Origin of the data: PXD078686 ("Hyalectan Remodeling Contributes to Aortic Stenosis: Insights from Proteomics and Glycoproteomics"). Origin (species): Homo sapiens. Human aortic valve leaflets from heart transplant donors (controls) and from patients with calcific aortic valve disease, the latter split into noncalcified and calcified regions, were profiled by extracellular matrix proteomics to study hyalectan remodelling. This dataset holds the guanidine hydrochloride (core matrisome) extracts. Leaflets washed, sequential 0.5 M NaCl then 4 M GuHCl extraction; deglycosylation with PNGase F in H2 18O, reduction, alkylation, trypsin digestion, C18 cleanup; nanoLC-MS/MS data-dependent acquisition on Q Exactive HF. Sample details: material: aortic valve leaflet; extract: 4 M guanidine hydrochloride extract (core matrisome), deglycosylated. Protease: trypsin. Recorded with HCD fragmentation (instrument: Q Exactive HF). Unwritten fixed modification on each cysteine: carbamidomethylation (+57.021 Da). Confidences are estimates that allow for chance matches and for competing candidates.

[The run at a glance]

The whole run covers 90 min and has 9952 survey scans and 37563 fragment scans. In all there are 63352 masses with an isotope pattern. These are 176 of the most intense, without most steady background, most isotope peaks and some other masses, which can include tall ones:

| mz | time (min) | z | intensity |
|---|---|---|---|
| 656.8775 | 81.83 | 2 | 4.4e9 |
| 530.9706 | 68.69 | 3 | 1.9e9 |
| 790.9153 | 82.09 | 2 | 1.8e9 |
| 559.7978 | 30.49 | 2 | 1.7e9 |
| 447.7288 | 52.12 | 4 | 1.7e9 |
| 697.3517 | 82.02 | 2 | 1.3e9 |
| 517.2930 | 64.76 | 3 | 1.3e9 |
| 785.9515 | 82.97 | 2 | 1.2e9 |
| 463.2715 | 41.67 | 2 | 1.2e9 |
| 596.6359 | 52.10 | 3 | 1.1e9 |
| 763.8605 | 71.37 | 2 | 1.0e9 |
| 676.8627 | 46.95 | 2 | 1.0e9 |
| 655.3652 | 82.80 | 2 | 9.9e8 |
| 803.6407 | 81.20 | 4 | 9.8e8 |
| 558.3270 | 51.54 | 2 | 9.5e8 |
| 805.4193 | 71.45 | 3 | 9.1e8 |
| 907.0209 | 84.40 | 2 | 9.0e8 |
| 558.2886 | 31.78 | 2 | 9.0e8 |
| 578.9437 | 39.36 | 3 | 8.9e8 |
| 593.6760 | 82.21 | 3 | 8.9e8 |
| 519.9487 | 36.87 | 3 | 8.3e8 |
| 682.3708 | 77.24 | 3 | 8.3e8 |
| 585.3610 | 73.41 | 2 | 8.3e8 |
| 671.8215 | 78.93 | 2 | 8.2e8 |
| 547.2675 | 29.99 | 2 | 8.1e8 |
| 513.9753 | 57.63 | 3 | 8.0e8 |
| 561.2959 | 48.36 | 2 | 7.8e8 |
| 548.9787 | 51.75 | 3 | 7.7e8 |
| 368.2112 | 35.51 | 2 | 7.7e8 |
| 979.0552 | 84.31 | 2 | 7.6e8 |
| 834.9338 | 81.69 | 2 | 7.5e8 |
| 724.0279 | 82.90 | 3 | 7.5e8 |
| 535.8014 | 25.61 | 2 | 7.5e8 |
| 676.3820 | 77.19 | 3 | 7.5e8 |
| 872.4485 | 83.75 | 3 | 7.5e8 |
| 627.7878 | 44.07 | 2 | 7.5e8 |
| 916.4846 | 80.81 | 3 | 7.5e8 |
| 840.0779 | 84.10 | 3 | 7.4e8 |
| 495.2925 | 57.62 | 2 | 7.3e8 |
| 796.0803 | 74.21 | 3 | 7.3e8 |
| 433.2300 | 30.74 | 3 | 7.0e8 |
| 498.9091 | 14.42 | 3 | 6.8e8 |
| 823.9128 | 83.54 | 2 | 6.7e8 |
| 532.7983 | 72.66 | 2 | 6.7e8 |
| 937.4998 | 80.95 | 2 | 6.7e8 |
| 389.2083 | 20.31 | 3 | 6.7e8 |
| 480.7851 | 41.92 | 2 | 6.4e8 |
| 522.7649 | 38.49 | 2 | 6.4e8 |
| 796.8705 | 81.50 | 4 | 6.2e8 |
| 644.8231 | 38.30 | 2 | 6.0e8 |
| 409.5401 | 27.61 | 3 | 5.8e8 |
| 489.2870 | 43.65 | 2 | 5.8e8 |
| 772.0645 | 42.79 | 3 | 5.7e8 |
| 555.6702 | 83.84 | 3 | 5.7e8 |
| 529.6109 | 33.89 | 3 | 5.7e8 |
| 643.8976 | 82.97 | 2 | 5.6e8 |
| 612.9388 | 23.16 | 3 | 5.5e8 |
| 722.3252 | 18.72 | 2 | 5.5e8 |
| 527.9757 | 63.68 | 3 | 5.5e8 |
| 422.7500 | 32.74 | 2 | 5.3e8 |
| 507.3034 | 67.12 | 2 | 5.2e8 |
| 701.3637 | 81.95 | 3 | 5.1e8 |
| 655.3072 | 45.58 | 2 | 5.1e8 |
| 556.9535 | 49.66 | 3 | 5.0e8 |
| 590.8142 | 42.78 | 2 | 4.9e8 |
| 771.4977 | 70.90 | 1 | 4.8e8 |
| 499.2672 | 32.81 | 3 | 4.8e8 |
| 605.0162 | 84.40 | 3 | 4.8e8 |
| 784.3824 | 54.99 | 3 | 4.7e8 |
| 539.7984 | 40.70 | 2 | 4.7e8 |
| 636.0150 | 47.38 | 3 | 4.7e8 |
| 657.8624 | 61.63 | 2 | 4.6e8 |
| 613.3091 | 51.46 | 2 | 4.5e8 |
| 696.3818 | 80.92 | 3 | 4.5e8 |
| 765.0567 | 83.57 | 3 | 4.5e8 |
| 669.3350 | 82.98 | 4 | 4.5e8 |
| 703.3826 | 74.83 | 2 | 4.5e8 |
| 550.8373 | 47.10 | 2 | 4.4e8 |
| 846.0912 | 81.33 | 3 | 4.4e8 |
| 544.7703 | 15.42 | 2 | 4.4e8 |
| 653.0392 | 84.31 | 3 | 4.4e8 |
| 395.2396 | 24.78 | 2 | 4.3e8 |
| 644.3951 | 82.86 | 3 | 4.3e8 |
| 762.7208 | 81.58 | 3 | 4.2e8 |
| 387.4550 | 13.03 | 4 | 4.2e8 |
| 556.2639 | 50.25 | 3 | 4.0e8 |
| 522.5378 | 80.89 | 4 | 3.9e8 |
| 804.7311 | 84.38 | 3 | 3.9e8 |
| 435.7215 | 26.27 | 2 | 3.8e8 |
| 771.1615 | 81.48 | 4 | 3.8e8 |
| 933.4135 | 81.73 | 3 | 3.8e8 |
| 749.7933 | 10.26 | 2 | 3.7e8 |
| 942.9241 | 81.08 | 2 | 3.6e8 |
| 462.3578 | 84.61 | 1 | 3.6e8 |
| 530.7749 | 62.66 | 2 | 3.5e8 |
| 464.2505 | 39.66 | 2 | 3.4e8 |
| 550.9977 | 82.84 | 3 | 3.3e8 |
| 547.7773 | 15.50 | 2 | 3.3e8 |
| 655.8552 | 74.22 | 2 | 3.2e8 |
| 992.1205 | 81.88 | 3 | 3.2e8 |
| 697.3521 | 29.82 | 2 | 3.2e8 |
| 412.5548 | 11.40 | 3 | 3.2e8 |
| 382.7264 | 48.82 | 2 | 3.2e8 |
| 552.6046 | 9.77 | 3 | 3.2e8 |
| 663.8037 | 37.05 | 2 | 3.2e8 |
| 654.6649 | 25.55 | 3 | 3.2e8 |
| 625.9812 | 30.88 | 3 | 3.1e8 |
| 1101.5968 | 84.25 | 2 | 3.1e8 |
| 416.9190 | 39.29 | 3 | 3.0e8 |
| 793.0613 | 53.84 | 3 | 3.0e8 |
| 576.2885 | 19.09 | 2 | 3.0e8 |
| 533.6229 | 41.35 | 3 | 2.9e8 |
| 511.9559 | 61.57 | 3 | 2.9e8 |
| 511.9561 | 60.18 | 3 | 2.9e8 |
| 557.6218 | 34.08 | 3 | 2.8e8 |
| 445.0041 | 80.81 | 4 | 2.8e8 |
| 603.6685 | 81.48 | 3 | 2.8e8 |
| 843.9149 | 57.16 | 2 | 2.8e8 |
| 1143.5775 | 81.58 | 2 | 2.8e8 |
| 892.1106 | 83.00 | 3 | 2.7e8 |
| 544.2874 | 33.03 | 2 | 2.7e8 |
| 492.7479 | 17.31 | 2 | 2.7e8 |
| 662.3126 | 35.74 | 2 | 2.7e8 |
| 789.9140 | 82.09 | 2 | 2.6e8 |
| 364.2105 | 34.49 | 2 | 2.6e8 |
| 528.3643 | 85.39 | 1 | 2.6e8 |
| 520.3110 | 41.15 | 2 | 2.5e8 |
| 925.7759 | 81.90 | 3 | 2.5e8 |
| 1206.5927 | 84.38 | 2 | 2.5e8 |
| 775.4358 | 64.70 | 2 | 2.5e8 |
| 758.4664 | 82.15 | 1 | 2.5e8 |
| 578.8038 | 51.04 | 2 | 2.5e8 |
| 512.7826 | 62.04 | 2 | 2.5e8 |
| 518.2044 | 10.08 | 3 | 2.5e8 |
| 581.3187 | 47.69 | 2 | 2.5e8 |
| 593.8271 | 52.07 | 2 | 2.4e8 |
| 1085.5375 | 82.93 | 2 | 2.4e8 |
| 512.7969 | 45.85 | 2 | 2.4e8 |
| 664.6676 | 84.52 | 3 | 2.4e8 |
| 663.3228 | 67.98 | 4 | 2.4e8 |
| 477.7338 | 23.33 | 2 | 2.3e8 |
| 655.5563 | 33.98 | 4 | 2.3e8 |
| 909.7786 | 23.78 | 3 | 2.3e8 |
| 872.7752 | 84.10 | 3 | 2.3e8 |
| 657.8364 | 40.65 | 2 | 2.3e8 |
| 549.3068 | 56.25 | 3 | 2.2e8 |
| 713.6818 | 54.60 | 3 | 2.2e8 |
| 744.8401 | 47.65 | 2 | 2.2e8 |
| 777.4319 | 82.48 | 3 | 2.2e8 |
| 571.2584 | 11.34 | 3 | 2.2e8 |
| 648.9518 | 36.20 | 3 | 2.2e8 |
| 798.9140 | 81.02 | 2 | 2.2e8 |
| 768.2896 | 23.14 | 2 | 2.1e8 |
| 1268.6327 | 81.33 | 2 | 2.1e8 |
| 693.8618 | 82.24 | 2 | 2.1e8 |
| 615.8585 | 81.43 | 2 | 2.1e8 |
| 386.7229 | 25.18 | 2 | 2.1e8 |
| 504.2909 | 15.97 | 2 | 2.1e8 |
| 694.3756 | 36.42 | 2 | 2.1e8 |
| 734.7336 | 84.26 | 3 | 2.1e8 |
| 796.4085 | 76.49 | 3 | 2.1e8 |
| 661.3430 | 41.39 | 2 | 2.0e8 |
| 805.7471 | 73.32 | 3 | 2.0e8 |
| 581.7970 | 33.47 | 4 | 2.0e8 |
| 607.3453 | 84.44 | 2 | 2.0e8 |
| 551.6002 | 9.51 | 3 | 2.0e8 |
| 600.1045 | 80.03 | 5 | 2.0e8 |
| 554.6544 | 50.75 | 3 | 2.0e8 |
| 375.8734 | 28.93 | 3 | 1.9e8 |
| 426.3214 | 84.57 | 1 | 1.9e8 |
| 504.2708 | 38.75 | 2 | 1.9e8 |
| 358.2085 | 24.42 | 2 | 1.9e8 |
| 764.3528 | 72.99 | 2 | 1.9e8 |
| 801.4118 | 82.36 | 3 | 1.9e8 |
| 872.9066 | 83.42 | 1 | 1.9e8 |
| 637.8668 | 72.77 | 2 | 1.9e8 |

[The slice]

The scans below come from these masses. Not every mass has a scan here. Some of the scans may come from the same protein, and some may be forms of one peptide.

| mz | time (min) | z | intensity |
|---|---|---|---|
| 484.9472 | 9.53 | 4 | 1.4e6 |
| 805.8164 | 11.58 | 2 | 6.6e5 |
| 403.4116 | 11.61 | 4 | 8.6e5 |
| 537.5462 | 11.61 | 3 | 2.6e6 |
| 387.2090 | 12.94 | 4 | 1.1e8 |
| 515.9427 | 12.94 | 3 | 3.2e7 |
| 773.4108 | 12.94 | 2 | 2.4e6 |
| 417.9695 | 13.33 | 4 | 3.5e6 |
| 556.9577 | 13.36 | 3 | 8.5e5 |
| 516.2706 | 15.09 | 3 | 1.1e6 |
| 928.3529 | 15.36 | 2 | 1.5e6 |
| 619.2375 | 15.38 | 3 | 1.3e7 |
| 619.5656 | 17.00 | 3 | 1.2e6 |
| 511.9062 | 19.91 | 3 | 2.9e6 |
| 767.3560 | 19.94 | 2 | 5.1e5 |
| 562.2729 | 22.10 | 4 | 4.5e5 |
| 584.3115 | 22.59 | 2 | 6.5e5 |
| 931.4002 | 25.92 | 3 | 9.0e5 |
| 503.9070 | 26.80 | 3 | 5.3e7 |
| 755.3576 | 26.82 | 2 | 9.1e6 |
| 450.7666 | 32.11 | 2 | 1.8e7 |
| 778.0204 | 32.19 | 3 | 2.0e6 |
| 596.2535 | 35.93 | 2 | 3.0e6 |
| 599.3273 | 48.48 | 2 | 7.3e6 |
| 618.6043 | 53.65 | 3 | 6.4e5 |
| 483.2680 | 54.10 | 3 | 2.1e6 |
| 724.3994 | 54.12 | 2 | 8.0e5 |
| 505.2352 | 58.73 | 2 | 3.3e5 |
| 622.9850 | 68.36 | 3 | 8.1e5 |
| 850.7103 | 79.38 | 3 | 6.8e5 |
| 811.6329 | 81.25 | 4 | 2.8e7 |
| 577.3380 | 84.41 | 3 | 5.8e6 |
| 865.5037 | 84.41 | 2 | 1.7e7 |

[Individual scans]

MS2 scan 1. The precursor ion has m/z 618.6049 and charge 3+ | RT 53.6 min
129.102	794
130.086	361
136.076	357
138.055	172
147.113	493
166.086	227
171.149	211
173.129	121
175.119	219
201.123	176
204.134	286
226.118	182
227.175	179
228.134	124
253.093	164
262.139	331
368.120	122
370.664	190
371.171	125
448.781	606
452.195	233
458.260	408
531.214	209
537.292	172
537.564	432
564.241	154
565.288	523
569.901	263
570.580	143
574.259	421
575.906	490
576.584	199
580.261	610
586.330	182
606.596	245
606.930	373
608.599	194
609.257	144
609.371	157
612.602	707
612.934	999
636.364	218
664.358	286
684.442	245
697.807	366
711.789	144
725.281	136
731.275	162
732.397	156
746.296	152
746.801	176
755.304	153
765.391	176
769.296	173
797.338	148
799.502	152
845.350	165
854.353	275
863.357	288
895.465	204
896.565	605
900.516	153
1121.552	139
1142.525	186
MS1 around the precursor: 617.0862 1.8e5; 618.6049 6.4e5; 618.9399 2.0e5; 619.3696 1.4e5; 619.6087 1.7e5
Possible identities: {"DSGRDYVSQFEGSALGK and a calcium ion in place of two protons (+37.947 Da), position not fixed by the fragments": "doubtful, 25%"}
Protein: Apolipoprotein A-I (APOA1, P02647), if the peptide is right
Fragment matches: 147.113 -> y1 | 204.134 -> y2 | 580.261 -> y16^3 | 531.214 -> b5 | 769.296 -> b14^2 | 854.353 -> b16^2 | 129.102 -> y1-H2O | 130.086 -> y1-NH3 | 458.260 -> y5-NH3 | 863.357 -> b8-NH3 | 845.350 -> b16-H2O^2 | 612.602 -> precursor-H2O^3 | 612.934 -> precursor-NH3^3 | 136.076 -> imm. Y

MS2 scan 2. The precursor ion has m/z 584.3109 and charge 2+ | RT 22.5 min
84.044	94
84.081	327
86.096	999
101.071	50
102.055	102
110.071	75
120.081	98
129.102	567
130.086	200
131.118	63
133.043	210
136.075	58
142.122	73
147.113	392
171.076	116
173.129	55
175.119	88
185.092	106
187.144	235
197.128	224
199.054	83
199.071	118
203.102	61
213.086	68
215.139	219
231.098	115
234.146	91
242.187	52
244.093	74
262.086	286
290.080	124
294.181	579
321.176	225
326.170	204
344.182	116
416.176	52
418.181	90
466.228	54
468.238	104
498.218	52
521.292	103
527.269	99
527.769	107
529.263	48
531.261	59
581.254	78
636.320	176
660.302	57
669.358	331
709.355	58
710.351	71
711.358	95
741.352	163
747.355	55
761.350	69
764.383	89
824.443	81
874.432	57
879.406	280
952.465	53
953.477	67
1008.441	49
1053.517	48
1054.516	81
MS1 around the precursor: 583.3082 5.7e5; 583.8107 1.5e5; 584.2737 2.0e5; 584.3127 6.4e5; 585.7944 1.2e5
Possible identities: {"KSESKSSISSK": "tentative, 45%"}
Protein: Junctophilin-1 (JPH1, Q9HDC5), if the peptide is right
Fragment matches: 147.113 -> y1 | 234.146 -> y2 | 321.176 -> y3 | 521.292 -> y5 | 129.102 -> y1-H2O | 130.086 -> y1-NH3 | 468.238 -> y9-NH3^2 | 84.044 -> imm. E-H2O | 84.081 -> imm. K-NH3 | 86.096 -> imm. L/I | 102.055 -> imm. E

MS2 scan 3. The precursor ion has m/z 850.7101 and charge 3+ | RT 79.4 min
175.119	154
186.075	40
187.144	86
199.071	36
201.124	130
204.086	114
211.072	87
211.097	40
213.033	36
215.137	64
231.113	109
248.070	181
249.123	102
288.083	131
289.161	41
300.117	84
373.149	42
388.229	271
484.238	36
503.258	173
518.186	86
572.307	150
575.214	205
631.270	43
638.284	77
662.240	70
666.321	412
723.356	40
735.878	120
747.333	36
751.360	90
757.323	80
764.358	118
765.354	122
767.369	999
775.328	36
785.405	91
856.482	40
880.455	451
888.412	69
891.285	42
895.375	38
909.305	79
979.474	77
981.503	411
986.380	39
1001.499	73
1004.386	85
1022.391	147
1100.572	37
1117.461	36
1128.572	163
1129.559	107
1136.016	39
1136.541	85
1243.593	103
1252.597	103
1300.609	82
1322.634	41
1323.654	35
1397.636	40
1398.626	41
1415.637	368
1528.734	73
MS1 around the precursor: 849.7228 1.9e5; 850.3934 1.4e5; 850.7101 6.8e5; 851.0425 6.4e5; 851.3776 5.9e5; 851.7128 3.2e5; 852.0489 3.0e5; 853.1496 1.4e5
Possible identities: no confident match

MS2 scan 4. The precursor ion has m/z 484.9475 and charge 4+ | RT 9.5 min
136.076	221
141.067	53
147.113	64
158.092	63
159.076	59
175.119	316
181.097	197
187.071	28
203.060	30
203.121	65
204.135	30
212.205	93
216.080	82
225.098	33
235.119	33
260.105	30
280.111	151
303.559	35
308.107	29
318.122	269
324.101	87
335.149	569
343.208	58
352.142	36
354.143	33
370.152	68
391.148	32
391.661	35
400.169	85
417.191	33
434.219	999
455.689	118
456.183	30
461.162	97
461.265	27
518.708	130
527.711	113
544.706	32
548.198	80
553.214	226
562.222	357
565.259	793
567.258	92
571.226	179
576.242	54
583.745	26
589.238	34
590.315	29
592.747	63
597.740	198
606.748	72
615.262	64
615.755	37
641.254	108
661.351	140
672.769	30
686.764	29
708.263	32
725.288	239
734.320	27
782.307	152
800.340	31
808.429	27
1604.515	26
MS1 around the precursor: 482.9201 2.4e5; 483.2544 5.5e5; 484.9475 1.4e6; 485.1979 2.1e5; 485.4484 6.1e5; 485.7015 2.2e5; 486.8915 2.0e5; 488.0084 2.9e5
Possible identities: {"YCHSPHQGSSACMVCR": "confident, 99%"}
Protein: Dickkopf-related protein 2 (DKK2, Q9UBU2)
Fragment matches: 175.119 -> y1 | 335.149 -> y2 | 434.219 -> y3 | 565.259 -> y4 | 725.288 -> y5 | 324.101 -> b2 | 461.162 -> b3 | 548.198 -> b4 | 782.307 -> b6 | 391.661 -> b6^2 | 455.689 -> b7^2 | 527.711 -> b9^2 | 352.142 -> b9^3 | 571.226 -> b10^2 | 606.748 -> b11^2 | 686.764 -> b12^2 | 158.092 -> y1-NH3 | 318.122 -> y2-NH3 | 417.191 -> y3-NH3 | 708.263 -> y5-NH3 | 518.708 -> b9-H2O^2 | 562.222 -> b10-H2O^2 | 597.740 -> b11-H2O^2 | 141.067 -> int SA-H2O | 159.076 -> int SA | 225.098 -> int HS | 235.119 -> int PH | 260.105 -> int VC | 391.148 -> int CMV | 136.076 -> imm. Y

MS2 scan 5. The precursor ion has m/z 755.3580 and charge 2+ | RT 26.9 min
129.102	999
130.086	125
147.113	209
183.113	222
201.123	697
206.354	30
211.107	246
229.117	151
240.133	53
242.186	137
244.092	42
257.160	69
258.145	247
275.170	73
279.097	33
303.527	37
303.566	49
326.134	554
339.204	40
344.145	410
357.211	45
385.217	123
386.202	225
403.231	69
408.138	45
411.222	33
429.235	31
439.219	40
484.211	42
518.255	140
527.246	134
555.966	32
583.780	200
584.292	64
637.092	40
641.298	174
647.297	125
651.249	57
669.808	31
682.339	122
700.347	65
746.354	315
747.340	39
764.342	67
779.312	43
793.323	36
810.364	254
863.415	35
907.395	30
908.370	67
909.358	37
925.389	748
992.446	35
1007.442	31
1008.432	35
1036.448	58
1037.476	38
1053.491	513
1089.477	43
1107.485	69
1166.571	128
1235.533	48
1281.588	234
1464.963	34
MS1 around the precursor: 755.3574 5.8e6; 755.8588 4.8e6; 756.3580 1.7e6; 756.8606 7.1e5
Possible identities: {"EVDLKDYEDQQK": "confident, 99%"}
Protein: Fibrinogen alpha chain (FGA, P02671)
Fragment matches: 147.113 -> y1 | 275.170 -> y2 | 403.231 -> y3 | 518.255 -> y4 | 647.297 -> y5 | 810.364 -> y6 | 925.389 -> y7 | 1053.491 -> y8 | 527.246 -> y8^2 | 1166.571 -> y9 | 583.780 -> y9^2 | 1281.588 -> y10 | 641.298 -> y10^2 | 229.117 -> b2 | 344.145 -> b3 | 700.347 -> b6 | 863.415 -> b7 | 992.446 -> b8 | 1107.485 -> b9 | 1235.533 -> b10 | 129.102 -> y1-H2O | 130.086 -> y1-NH3 | 257.160 -> y2-H2O | 258.145 -> y2-NH3 | 385.217 -> y3-H2O | 386.202 -> y3-NH3 | 793.323 -> y6-NH3 | 907.395 -> y7-H2O | 908.370 -> y7-NH3 | 1036.448 -> y8-NH3 | 211.107 -> b2-H2O | 326.134 -> b3-H2O | 439.219 -> b4-H2O | 682.339 -> b6-H2O | 1089.477 -> b9-H2O | 201.123 -> a2 | 746.354 -> precursor-H2O^2 | 242.186 -> int LK | 244.092 -> int DQ | 279.097 -> int DY | 357.211 -> int DLK | 408.138 -> int DYE

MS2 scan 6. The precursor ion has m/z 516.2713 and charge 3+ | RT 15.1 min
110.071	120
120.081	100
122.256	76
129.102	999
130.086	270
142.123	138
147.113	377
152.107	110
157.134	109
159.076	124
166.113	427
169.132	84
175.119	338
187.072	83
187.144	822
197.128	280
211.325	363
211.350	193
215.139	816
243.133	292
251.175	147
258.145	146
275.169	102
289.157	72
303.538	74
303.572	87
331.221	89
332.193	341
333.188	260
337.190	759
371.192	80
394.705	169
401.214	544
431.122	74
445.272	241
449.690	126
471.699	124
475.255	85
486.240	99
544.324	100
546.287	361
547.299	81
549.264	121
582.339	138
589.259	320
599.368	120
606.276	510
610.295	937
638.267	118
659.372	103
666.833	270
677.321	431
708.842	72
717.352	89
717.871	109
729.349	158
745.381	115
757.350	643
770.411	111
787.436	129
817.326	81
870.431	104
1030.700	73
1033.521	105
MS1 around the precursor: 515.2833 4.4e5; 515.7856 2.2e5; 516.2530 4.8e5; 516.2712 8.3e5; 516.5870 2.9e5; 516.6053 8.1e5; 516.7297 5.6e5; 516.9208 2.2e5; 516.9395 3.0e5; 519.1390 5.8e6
Possible identities: {"LTIGEGQ(+0.98)QHHLGGAK": "tentative, 50%", "LTIGEGQQ(+0.98)HHLGGAK": "tentative, 45%"}
The fragments leave the site open.
Protein: Fibrinogen gamma chain (FGG, P02679)
Fragment matches (first sequence): 147.113 -> y1 | 275.169 -> y3 | 332.193 -> y4 | 445.272 -> y5 | 582.339 -> y6 | 1033.521 -> y10 | 610.295 -> y12^2 | 666.833 -> y13^2 | 717.352 -> y14^2 | 215.139 -> b2 | 129.102 -> y1-H2O | 130.086 -> y1-NH3 | 258.145 -> y3-NH3 | 708.842 -> y14-NH3^2 | 197.128 -> b2-H2O | 187.144 -> a2 | 110.071 -> imm. H

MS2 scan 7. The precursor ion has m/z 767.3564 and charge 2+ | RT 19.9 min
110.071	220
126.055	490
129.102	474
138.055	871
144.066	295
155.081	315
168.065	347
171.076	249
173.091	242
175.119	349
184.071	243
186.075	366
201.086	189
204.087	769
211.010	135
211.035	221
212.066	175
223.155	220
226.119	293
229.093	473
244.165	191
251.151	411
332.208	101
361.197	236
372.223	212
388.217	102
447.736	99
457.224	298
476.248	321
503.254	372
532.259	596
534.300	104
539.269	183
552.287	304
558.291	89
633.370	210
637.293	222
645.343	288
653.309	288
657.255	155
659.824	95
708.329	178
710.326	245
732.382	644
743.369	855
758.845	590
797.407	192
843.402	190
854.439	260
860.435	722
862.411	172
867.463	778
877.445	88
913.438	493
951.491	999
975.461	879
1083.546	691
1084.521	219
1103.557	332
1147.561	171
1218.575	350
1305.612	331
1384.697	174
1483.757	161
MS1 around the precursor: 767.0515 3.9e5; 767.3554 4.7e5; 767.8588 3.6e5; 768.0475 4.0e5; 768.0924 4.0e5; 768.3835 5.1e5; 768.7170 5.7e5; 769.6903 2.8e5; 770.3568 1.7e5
Possible identities: {"NNSDKDQSLGNWR": "confident, 99%"}
Protein: Lamin-B2 (LMNB2, Q03252)
Fragment matches: 175.119 -> y1 | 361.197 -> y2 | 532.259 -> y4 | 645.343 -> y5 | 732.382 -> y6 | 860.435 -> y7 | 975.461 -> y8 | 1103.557 -> y9 | 552.287 -> y9^2 | 1218.575 -> y10 | 1305.612 -> y11 | 653.309 -> y11^2 | 710.326 -> y12^2 | 229.093 -> b2 | 843.402 -> y7-NH3 | 212.066 -> b2-NH3 | 758.845 -> precursor-NH3^2

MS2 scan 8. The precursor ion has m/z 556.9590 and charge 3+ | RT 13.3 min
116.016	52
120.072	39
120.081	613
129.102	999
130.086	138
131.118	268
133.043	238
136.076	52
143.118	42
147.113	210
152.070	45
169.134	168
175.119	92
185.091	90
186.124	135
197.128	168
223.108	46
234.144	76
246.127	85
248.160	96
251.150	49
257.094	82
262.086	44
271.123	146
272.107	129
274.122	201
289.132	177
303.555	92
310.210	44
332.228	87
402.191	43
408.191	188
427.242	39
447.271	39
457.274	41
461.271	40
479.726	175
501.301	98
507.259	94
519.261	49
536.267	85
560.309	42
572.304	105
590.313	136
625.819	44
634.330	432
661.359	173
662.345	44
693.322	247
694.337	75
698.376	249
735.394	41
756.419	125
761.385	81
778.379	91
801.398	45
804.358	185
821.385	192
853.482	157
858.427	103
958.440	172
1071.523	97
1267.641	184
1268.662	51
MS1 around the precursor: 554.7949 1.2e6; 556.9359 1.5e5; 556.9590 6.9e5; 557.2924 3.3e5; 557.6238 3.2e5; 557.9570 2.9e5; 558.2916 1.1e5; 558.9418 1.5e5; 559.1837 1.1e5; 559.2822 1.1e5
Possible identities: {"ICKPVLHQGEVCTK": "confident, 99%"}
Protein: Dickkopf-related protein 2 (DKK2, Q9UBU2)
Fragment matches: 147.113 -> y1 | 248.160 -> y2 | 408.191 -> y3 | 507.259 -> y4 | 693.322 -> y6 | 821.385 -> y7 | 958.440 -> y8 | 479.726 -> y8^2 | 1071.523 -> y9 | 536.267 -> y9^2 | 1267.641 -> y11 | 634.330 -> y11^2 | 698.376 -> y12^2 | 778.379 -> y13^2 | 519.261 -> y13^3 | 274.122 -> b2 | 129.102 -> y1-H2O | 130.086 -> y1-NH3 | 804.358 -> y7-NH3 | 402.191 -> y7-H2O^2 | 625.819 -> y11-NH3^2 | 246.127 -> a2 | 310.210 -> int PVL | 447.271 -> int PVLH | 133.043 -> imm. C(cam)

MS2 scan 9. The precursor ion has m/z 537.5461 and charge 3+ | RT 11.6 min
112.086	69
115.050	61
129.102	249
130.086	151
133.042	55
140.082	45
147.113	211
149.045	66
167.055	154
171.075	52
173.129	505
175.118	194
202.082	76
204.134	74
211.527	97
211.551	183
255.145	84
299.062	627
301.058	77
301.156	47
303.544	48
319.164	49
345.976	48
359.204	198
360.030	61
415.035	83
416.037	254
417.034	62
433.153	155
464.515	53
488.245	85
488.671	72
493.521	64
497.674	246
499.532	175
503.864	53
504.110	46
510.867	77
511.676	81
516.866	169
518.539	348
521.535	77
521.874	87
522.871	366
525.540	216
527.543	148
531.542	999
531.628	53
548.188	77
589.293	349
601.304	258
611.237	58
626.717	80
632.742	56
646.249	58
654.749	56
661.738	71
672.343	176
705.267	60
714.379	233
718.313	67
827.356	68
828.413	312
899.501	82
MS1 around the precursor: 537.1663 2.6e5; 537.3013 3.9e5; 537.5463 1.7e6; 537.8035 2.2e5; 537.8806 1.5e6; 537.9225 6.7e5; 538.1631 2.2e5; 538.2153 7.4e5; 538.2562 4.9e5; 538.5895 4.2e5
Possible identities: {"GGSTSYGTGSETESPR + a calcium ion in place of two protons (+37.947 Da) (site open)": "fairly confident, 90%"}
Protein: Fibrinogen alpha chain (FGA, P02671)
Fragment matches: 175.118 -> y1 | 359.204 -> y3 | 488.245 -> y4 | 589.293 -> y5 | 611.237 -> y11^2 | 654.749 -> y12^2 | 499.532 -> y14^3 | 518.539 -> y15^3 | 115.050 -> b2 | 202.082 -> b3 | 255.145 -> y2-NH3 | 531.542 -> precursor-H2O^3 | 112.086 -> imm. R-NH3

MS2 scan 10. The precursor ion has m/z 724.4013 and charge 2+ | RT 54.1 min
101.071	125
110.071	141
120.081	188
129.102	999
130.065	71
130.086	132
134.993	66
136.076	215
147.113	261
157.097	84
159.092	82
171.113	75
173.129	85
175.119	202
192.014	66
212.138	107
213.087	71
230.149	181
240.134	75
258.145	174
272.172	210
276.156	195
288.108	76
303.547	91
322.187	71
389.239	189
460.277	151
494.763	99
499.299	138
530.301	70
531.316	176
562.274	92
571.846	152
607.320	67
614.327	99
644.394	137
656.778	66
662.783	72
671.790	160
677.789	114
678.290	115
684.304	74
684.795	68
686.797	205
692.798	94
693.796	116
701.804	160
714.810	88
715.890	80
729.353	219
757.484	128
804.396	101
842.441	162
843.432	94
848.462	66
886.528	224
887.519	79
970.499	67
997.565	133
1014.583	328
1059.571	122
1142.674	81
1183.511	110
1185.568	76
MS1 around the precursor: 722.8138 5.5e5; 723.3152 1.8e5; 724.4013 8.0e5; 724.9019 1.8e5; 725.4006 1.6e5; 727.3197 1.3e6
Possible identities: {"N(+0.98)STKQEILAALEK at M+2": "fairly confident, 90%"}
Protein: Prosaposin (PSAP, P07602)
Fragment matches: 147.113 -> y1 | 276.156 -> y2 | 389.239 -> y3 | 460.277 -> y4 | 531.316 -> y5 | 644.394 -> y6 | 757.484 -> y7 | 886.528 -> y8 | 1014.583 -> y9 | 1142.674 -> y10 | 571.846 -> y10^2 | 129.102 -> y1-H2O | 130.086 -> y1-NH3 | 258.145 -> y2-H2O | 997.565 -> y9-NH3 | 101.071 -> imm. Q

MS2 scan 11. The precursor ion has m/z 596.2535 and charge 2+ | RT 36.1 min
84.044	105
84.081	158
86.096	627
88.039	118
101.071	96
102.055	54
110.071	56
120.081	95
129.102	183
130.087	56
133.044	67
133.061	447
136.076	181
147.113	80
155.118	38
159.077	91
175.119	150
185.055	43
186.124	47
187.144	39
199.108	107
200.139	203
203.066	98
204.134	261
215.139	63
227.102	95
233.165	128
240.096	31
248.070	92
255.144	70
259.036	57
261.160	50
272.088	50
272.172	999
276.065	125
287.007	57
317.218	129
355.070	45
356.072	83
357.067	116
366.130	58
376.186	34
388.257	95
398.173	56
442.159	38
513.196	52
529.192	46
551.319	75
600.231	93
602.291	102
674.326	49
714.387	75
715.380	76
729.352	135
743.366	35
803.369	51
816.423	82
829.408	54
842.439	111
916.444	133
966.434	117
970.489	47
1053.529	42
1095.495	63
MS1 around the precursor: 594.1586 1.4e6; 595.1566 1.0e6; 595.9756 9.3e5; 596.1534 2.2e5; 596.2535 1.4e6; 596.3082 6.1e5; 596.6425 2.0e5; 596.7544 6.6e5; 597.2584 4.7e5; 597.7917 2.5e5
Possible identities: {"DCSDYYAIGK": "confident, 99%"}
Protein: Fibroleukin (FGL2, Q14314)
Fragment matches: 147.113 -> y1 | 204.134 -> y2 | 317.218 -> y3 | 388.257 -> y4 | 551.319 -> y5 | 714.387 -> y6 | 829.408 -> y7 | 916.444 -> y8 | 276.065 -> b2 | 129.102 -> y1-H2O | 130.087 -> y1-NH3 | 186.124 -> y2-H2O | 88.039 -> a1 | 248.070 -> a2 | 366.130 -> int SDY | 398.173 -> int YYA | 442.159 -> int DYY | 513.196 -> int DYYA | 529.192 -> int SDYY | 84.081 -> imm. K-NH3 | 86.096 -> imm. L/I | 133.044 -> imm. C(cam) | 136.076 -> imm. Y
Likely interfering peptide: NIDRTELQTITNDPR, charge 3, m/z 595.97; its peaks: 175.119 -> y1 | 272.172 -> y2 | 602.291 -> y5 | 729.352 -> b6 | 816.423 -> y7 | 842.439 -> b7

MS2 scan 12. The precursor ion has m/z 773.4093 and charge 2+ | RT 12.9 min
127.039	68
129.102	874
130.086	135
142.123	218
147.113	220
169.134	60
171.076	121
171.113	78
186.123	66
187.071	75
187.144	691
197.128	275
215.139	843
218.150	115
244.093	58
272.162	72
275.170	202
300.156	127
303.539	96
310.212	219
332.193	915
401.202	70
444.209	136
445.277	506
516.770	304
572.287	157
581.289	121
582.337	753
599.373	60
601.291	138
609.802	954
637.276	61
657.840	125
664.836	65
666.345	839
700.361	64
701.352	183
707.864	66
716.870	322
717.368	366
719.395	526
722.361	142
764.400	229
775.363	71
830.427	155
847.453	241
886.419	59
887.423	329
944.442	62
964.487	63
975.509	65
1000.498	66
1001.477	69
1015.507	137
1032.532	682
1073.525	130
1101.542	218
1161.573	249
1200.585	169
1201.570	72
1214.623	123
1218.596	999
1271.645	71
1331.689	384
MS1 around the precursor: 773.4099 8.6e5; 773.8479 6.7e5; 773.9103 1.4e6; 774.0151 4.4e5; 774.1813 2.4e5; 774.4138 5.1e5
Possible identities: {"LTIGEGQQHHLGGAK": "confident, 99%"}
Protein: Fibrinogen gamma chain (FGG, P02679)
Fragment matches: 147.113 -> y1 | 218.150 -> y2 | 275.170 -> y3 | 332.193 -> y4 | 445.277 -> y5 | 582.337 -> y6 | 719.395 -> y7 | 847.453 -> y8 | 975.509 -> y9 | 1032.532 -> y10 | 516.770 -> y10^2 | 1161.573 -> y11 | 581.289 -> y11^2 | 1218.596 -> y12 | 609.802 -> y12^2 | 1331.689 -> y13 | 666.345 -> y13^2 | 716.870 -> y14^2 | 215.139 -> b2 | 964.487 -> b9 | 1101.542 -> b10 | 1214.623 -> b11 | 1271.645 -> b12 | 664.836 -> b13^2 | 700.361 -> b14^2 | 129.102 -> y1-H2O | 130.086 -> y1-NH3 | 830.427 -> y8-NH3 | 1015.507 -> y10-NH3 | 572.287 -> y11-H2O^2 | 1200.585 -> y12-H2O | 1201.570 -> y12-NH3 | 601.291 -> y12-NH3^2 | 707.864 -> y14-H2O^2 | 197.128 -> b2-H2O | 310.212 -> b3-H2O | 187.144 -> a2 | 764.400 -> precursor-H2O^2 | 171.113 -> int IG | 187.071 -> int GE | 244.093 -> int GEG | 272.162 -> int TIG | 300.156 -> int IGE | 401.202 -> int TIGE | 717.368 -> y14^2 M+1

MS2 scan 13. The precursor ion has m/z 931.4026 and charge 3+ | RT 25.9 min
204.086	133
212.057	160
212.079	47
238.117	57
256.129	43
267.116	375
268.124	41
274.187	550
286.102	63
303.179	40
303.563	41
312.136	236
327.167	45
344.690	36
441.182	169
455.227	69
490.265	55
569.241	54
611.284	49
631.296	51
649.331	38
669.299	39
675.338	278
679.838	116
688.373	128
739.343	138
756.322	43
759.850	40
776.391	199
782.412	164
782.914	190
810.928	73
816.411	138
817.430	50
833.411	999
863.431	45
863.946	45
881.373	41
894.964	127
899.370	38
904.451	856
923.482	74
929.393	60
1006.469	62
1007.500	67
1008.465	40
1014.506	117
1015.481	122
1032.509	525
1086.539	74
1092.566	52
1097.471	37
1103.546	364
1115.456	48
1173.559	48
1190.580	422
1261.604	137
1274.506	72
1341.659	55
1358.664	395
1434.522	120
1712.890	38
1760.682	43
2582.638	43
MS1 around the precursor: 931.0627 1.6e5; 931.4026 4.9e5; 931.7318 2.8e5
Possible identities: unassigned

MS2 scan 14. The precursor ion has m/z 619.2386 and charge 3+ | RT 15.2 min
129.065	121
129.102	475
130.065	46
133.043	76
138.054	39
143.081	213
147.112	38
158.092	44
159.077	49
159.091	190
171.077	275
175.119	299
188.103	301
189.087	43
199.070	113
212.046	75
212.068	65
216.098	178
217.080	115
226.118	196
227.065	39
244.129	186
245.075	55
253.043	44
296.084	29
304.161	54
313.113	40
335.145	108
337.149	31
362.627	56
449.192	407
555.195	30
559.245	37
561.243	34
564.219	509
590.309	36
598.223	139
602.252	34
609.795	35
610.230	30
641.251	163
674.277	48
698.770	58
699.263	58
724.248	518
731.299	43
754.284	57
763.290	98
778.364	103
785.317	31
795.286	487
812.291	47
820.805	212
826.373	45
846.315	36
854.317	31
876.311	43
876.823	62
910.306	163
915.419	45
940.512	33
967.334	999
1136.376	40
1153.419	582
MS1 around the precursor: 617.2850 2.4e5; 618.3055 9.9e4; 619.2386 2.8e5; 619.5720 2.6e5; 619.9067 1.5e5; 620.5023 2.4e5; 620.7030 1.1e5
Possible identities: {"NTDEDKWGDACDNCR": "confident, 99%"}
Protein: Cartilage oligomeric matrix protein (COMP, P49747)
Fragment matches: 175.119 -> y1 | 335.145 -> y2 | 449.192 -> y3 | 564.219 -> y4 | 724.248 -> y5 | 362.627 -> y5^2 | 795.286 -> y6 | 910.306 -> y7 | 967.334 -> y8 | 1153.419 -> y9 | 641.251 -> y10^2 | 698.770 -> y11^2 | 763.290 -> y12^2 | 820.805 -> y13^2 | 216.098 -> b2 | 158.092 -> y1-NH3 | 1136.376 -> y9-NH3 | 754.284 -> y12-H2O^2 | 812.291 -> y13-NH3^2 | 199.070 -> b2-NH3 | 313.113 -> b3-H2O | 188.103 -> a2 | 189.087 -> int TD-CO | 217.080 -> int TD | 227.065 -> int DE-H2O | 244.129 -> int DK | 245.075 -> int DE | 133.043 -> imm. C(cam) | 159.091 -> imm. W

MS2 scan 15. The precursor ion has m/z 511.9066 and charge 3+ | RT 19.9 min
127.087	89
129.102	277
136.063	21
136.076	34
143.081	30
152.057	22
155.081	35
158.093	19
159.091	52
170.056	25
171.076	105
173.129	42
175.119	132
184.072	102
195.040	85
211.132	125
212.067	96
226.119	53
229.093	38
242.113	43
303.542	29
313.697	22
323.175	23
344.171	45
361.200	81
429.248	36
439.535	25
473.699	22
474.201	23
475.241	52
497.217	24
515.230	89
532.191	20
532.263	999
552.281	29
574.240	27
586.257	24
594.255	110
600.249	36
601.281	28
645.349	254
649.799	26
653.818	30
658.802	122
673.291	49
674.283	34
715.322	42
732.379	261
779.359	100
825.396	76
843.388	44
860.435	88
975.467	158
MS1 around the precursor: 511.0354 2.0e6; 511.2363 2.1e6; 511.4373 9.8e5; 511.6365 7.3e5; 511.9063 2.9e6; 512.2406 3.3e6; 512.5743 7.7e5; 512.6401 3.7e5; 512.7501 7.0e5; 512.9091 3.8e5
Same neutral mass as scan 7, at another charge and at about the same time. The peaks in common include that scan's y1, y2, y4, y5, y6, y7, y8 and y9^2.
Possible identities: {"NNSDKDQSLGNWR": "confident, 99%"}
Protein: Lamin-B2 (LMNB2, Q03252)
Fragment matches: 175.119 -> y1 | 361.200 -> y2 | 475.241 -> y3 | 532.263 -> y4 | 645.349 -> y5 | 323.175 -> y5^2 | 732.379 -> y6 | 860.435 -> y7 | 975.467 -> y8 | 552.281 -> y9^2 | 229.093 -> b2 | 674.283 -> b6 | 158.093 -> y1-NH3 | 344.171 -> y2-NH3 | 515.230 -> y4-NH3 | 601.281 -> y10-NH3^2 | 212.067 -> b2-NH3 | 159.091 -> imm. W

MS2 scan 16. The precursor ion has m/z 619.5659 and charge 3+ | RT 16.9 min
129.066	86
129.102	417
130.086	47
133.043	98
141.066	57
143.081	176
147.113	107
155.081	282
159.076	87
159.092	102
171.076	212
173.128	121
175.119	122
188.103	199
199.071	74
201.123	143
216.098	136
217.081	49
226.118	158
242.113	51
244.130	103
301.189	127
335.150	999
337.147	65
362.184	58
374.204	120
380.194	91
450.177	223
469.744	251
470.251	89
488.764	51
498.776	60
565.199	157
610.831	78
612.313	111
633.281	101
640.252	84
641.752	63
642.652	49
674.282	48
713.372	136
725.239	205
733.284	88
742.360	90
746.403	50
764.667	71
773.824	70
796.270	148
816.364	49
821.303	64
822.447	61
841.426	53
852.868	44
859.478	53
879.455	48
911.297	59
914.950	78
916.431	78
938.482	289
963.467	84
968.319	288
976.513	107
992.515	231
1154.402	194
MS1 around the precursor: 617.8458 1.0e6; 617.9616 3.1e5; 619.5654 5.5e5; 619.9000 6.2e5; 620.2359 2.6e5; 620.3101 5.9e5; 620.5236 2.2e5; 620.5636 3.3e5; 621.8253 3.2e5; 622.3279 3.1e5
Relative to scan 14, the neutral mass is about 0.98 Da heavier. Recurring here: that scan's b2, y1 and y2. Shifted by that mass: that scan's y3 to 450.177, y4 to 565.199, y5 to 725.239, y6 to 796.270, y7 to 911.297.
Possible identities: {"NTDEDKWGDACDN(+0.98)CR": "confident, 99%"}
Protein: Cartilage oligomeric matrix protein (COMP, P49747)
Fragment matches: 175.119 -> y1 | 335.150 -> y2 | 450.177 -> y3 | 565.199 -> y4 | 725.239 -> y5 | 796.270 -> y6 | 911.297 -> y7 | 968.319 -> y8 | 1154.402 -> y9 | 641.752 -> y10^2 | 821.303 -> y13^2 | 216.098 -> b2 | 217.081 -> y3-NH3^2 | 199.071 -> b2-NH3 | 188.103 -> a2 | 133.043 -> imm. C(cam) | 159.092 -> imm. W

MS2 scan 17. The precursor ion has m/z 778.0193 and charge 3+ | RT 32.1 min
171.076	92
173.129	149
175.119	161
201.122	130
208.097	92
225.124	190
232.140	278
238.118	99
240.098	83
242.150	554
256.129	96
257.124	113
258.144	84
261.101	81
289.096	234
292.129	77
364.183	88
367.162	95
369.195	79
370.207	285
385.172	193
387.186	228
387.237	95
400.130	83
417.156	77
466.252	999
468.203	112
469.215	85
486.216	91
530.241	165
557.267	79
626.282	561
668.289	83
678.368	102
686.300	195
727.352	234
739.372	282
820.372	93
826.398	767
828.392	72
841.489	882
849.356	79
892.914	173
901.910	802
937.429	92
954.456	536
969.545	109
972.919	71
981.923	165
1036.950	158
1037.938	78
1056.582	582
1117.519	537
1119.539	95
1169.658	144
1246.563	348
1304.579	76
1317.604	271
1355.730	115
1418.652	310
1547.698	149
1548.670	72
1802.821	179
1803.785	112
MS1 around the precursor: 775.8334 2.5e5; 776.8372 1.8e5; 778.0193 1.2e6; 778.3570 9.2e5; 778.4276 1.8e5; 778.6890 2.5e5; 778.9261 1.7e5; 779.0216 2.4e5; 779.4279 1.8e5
Possible identities: {"IQQCPGTETAEYQSLCPHGR": "confident, 99%"}
Protein: Latent-transforming growth factor beta-binding protein 4 (LTBP4, Q8N2S1)
Fragment matches: 175.119 -> y1 | 232.140 -> y2 | 369.195 -> y3 | 466.252 -> y4 | 626.282 -> y5 | 739.372 -> y6 | 826.398 -> y7 | 954.456 -> y8 | 1117.519 -> y9 | 1246.563 -> y10 | 1317.604 -> y11 | 1418.652 -> y12 | 1547.698 -> y13 | 1802.821 -> y16 | 901.910 -> y16^2 | 981.923 -> y17^2 | 242.150 -> b2 | 370.207 -> b3 | 530.241 -> b4 | 937.429 -> y8-NH3 | 469.215 -> y8-NH3^2 | 892.914 -> y16-H2O^2 | 972.919 -> y17-H2O^2 | 1036.950 -> y18-H2O^2 | 225.124 -> b2-NH3 | 173.129 -> int SL-CO | 201.122 -> int SL | 238.118 -> int PGT-H2O | 256.129 -> int PGT | 257.124 -> int QQ | 261.101 -> int QC-CO | 289.096 -> int QC | 292.129 -> int YQ | 385.172 -> int PGTE | 417.156 -> int QQC | 486.216 -> int PGTET

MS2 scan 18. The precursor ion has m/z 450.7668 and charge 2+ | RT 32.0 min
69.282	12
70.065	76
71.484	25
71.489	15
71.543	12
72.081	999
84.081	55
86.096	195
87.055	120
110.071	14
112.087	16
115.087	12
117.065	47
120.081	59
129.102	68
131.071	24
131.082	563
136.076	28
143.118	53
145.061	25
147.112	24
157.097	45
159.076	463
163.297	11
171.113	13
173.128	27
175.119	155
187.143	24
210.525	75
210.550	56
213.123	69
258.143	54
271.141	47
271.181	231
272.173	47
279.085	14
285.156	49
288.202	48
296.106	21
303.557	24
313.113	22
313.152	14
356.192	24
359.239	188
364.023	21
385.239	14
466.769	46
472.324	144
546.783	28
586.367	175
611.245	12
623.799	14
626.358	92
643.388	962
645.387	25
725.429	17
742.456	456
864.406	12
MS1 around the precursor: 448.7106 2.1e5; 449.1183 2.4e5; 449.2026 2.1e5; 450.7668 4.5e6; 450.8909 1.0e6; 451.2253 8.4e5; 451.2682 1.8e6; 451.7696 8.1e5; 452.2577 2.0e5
Possible identities: {"SAVGNLALR": "confident, 99%"}
Protein: Olfactomedin-like protein 1 (OLFML1, Q6UWY5)
Fragment matches: 175.119 -> y1 | 288.202 -> y2 | 359.239 -> y3 | 472.324 -> y4 | 586.367 -> y5 | 643.388 -> y6 | 742.456 -> y7 | 159.076 -> b2 | 258.143 -> b3 | 626.358 -> y6-NH3 | 725.429 -> y7-NH3 | 131.082 -> a2 | 129.102 -> int VG-CO | 143.118 -> int AV-CO | 157.097 -> int VG | 171.113 -> int AV | 271.141 -> int VGN | 285.156 -> int GNL | 356.192 -> int GNLA | 72.081 -> imm. V | 86.096 -> imm. L/I | 87.055 -> imm. N | 112.087 -> imm. R-NH3

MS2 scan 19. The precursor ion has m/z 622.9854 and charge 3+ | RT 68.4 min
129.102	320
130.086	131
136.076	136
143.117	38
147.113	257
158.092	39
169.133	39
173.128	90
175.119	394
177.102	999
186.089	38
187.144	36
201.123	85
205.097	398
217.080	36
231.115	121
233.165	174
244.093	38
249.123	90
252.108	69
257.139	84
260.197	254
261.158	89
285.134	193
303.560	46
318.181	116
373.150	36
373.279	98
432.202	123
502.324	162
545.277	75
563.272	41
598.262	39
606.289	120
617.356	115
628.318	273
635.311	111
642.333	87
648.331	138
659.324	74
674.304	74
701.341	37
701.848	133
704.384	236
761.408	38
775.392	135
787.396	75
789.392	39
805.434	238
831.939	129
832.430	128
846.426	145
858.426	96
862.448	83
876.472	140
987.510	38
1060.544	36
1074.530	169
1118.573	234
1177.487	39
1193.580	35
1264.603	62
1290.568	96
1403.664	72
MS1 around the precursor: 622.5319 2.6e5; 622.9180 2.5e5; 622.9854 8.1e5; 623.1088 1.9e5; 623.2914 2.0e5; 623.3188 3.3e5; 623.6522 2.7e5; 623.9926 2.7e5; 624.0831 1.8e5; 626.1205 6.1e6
Possible identities: {"GFLFFHNQATSN(+0.98)EIIK": "confident, 99%"}
Protein: Olfactomedin-like protein 1 (OLFML1, Q6UWY5)
Fragment matches: 147.113 -> y1 | 260.197 -> y2 | 373.279 -> y3 | 187.144 -> y3^2 | 502.324 -> y4 | 617.356 -> y5 | 704.384 -> y6 | 805.434 -> y7 | 876.472 -> y8 | 1118.573 -> y10 | 628.318 -> y11^2 | 701.848 -> y12^2 | 775.392 -> y13^2 | 831.939 -> y14^2 | 205.097 -> b2 | 318.181 -> b3 | 129.102 -> y1-H2O | 130.086 -> y1-NH3 | 987.510 -> y9-NH3 | 674.304 -> b12-H2O^2 | 177.102 -> a2 | 233.165 -> int FL-CO | 252.108 -> int HN | 257.139 -> int FH-CO | 261.158 -> int FL | 285.134 -> int FH | 432.202 -> int FFH

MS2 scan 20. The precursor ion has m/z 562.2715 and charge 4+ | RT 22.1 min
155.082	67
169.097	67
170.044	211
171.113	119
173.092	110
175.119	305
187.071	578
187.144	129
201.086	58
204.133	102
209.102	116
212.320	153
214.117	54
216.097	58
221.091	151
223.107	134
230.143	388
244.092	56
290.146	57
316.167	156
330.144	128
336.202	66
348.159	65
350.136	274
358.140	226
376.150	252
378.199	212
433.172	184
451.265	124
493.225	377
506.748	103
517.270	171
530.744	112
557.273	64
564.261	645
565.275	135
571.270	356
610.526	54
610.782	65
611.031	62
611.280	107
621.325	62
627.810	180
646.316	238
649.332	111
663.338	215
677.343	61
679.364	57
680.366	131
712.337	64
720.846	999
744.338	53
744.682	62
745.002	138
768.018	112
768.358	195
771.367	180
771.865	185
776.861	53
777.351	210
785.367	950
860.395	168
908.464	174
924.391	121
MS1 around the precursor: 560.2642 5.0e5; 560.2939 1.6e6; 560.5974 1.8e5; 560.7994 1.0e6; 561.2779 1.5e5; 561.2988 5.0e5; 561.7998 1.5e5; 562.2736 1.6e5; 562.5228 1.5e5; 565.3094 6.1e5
Possible identities: {"RQAQQERDELADEIAN(+0.98)SSGK": "confident, 98%"}
Protein: Myosin-9 (MYH9, P35579)
Fragment matches: 204.133 -> y2 | 378.199 -> y4 | 493.225 -> y5 | 564.261 -> y6 | 677.343 -> y7 | 506.748 -> b8^2 | 571.270 -> b9^2 | 627.810 -> b10^2 | 663.338 -> b11^2 | 720.846 -> b12^2 | 785.367 -> b13^2 | 744.338 -> y14-H2O^2 | 712.337 -> b12-NH3^2 | 776.861 -> b13-NH3^2

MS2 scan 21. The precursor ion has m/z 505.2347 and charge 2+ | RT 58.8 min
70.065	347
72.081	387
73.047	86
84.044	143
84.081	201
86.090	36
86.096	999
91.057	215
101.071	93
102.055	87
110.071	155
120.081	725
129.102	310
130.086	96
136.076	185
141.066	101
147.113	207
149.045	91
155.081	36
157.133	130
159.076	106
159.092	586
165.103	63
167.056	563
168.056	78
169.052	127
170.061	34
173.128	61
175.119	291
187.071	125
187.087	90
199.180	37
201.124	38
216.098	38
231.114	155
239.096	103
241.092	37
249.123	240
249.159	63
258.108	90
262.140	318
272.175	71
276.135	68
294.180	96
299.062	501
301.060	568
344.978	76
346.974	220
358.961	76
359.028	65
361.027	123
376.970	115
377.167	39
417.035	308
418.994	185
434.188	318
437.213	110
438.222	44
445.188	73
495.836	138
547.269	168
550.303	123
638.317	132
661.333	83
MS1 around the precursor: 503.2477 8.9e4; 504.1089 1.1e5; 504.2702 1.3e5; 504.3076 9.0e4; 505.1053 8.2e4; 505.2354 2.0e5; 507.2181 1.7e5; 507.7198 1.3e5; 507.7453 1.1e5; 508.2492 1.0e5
Possible identities: {"EFWLGN(+0.98)DK": "fairly confident, 85%"}
Protein: Fibroleukin (FGL2, Q14314)
Fragment matches: 147.113 -> y1 | 262.140 -> y2 | 377.167 -> y3 | 434.188 -> y4 | 547.269 -> y5 | 129.102 -> y1-H2O | 130.086 -> y1-NH3 | 445.188 -> b3-H2O | 102.055 -> a1 | 249.123 -> a2 | 84.044 -> imm. E-H2O | 84.081 -> imm. K-NH3 | 86.096 -> imm. L/I | 120.081 -> imm. F | 159.092 -> imm. W

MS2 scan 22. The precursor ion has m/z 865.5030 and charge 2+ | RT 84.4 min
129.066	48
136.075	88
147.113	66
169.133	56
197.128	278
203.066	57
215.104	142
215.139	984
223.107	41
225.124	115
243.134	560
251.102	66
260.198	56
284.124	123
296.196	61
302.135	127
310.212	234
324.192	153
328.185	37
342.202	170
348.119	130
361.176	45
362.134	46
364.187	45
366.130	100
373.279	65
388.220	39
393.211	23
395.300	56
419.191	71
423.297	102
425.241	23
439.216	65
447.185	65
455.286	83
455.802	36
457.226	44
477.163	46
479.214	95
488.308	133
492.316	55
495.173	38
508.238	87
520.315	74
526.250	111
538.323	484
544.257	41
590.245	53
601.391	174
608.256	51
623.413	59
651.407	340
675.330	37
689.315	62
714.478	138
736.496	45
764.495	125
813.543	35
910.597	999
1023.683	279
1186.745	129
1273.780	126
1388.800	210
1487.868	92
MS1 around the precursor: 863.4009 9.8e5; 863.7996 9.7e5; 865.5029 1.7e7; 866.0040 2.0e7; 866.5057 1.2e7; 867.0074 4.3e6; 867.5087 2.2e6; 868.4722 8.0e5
Possible identities: {"EIVDSYLPVILDIIK": "confident, 99%"}
Protein: Prosaposin (PSAP, P07602)
Fragment matches: 147.113 -> y1 | 260.198 -> y2 | 373.279 -> y3 | 488.308 -> y4 | 601.391 -> y5 | 714.478 -> y6 | 813.543 -> y7 | 910.597 -> y8 | 455.802 -> y8^2 | 1023.683 -> y9 | 1186.745 -> y10 | 1273.780 -> y11 | 1388.800 -> y12 | 1487.868 -> y13 | 243.134 -> b2 | 342.202 -> b3 | 457.226 -> b4 | 544.257 -> b5 | 225.124 -> b2-H2O | 324.192 -> b3-H2O | 439.216 -> b4-H2O | 526.250 -> b5-H2O | 689.315 -> b6-H2O | 215.139 -> a2 | 169.133 -> int PV-CO | 197.128 -> int PV | 203.066 -> int DS | 215.104 -> int VD | 223.107 -> int SY-CO | 251.102 -> int SY | 284.124 -> int VDS-H2O | 302.135 -> int VDS | 310.212 -> int LPV | 328.185 -> int IVD | 348.119 -> int DSY-H2O | 364.187 -> int SYL | 366.130 -> int DSY | 423.297 -> int LPVI | 455.286 -> int ILDI | 479.214 -> int DSYL | 538.323 -> int PVILD | 651.407 -> int PVILDI | 136.075 -> imm. Y

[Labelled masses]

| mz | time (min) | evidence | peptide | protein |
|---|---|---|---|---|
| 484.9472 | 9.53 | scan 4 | YCHSPHQGSSACMVCR | DKK2 |
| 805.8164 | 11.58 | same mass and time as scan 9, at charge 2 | GGSTSYGTGSETESPR and a calcium ion in place of two protons (+37.947 Da), position not fixed by the fragments | FGA |
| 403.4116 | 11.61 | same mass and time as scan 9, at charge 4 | GGSTSYGTGSETESPR plus a calcium ion in place of two protons (+37.947 Da), site not determined | FGA |
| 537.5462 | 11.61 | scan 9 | GGSTSYGTGSETESPR, carrying a calcium ion in place of two protons (+37.947 Da) at an undetermined site | FGA |
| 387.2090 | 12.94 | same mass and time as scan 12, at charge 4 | LTIGEGQQHHLGGAK | FGG |
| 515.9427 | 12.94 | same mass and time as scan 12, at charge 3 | LTIGEGQQHHLGGAK | FGG |
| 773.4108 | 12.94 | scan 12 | LTIGEGQQHHLGGAK | FGG |
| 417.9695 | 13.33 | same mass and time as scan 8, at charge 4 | ICKPVLHQGEVCTK | DKK2 |
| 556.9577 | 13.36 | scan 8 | ICKPVLHQGEVCTK | DKK2 |
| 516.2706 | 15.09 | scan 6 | LTIGEGQ(+0.98)QHHLGGAK (site uncertain) | FGG |
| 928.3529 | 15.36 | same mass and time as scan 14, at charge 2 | NTDEDKWGDACDNCR | COMP |
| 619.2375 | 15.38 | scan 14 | NTDEDKWGDACDNCR | COMP |
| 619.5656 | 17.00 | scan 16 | NTDEDKWGDACDN(+0.98)CR | COMP |
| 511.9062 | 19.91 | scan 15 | NNSDKDQSLGNWR | LMNB2 |
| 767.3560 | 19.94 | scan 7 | NNSDKDQSLGNWR | LMNB2 |
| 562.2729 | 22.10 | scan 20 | RQAQQERDELADEIAN(+0.98)SSGK | MYH9 |
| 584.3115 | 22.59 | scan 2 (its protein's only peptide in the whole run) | KSESKSSISSK (only a guess) | JPH1, if the peptide is right (rests on one peptide) |
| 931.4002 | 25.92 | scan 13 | unknown | - |
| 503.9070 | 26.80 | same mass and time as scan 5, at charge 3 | EVDLKDYEDQQK | FGA |
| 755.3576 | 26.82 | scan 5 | EVDLKDYEDQQK | FGA |
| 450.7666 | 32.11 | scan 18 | SAVGNLALR | OLFML1 |
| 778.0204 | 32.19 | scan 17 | IQQCPGTETAEYQSLCPHGR | LTBP4 |
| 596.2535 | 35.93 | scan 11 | DCSDYYAIGK | FGL2 |
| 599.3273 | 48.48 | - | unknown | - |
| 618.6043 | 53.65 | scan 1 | DSGRDYVSQFEGSALGK, carrying a calcium ion in place of two protons (+37.947 Da) at an undetermined site (only a guess) | APOA1, if the peptide is right |
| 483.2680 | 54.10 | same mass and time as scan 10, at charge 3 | N(+0.98)STKQEILAALEK at M+2 | PSAP |
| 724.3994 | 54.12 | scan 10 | N(+0.98)STKQEILAALEK at M+2 | PSAP |
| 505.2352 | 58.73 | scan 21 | EFWLGN(+0.98)DK | FGL2 |
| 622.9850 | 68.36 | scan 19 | GFLFFHNQATSN(+0.98)EIIK | OLFML1 |
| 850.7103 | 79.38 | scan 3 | unknown | - |
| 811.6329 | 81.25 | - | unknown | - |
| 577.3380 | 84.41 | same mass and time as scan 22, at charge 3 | EIVDSYLPVILDIIK | PSAP |
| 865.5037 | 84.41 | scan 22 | EIVDSYLPVILDIIK | PSAP |

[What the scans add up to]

- Scans 4 and 8: 2 peptides of Dickkopf-related protein 2 (DKK2, Q9UBU2). These scans cover residues 89-104 and 203-216 of its 259 residues.
- Scans 5 and 9: 2 peptides of Fibrinogen alpha chain (FGA, P02671). These scans cover residues 191-202 and 272-287 of its 866 residues.
- Scans 10 and 22: 2 peptides of Prosaposin (PSAP, P07602). These scans cover residues 108-122 and 426-438 of its 524 residues.
- Scans 11 and 21: 2 peptides of Fibroleukin (FGL2, Q14314). These scans cover residues 212-221 and 281-288 of its 439 residues.
- Scans 18 and 19: 2 peptides of Olfactomedin-like protein 1 (OLFML1, Q6UWY5). These scans cover residues 83-91 and 223-238 of its 402 residues.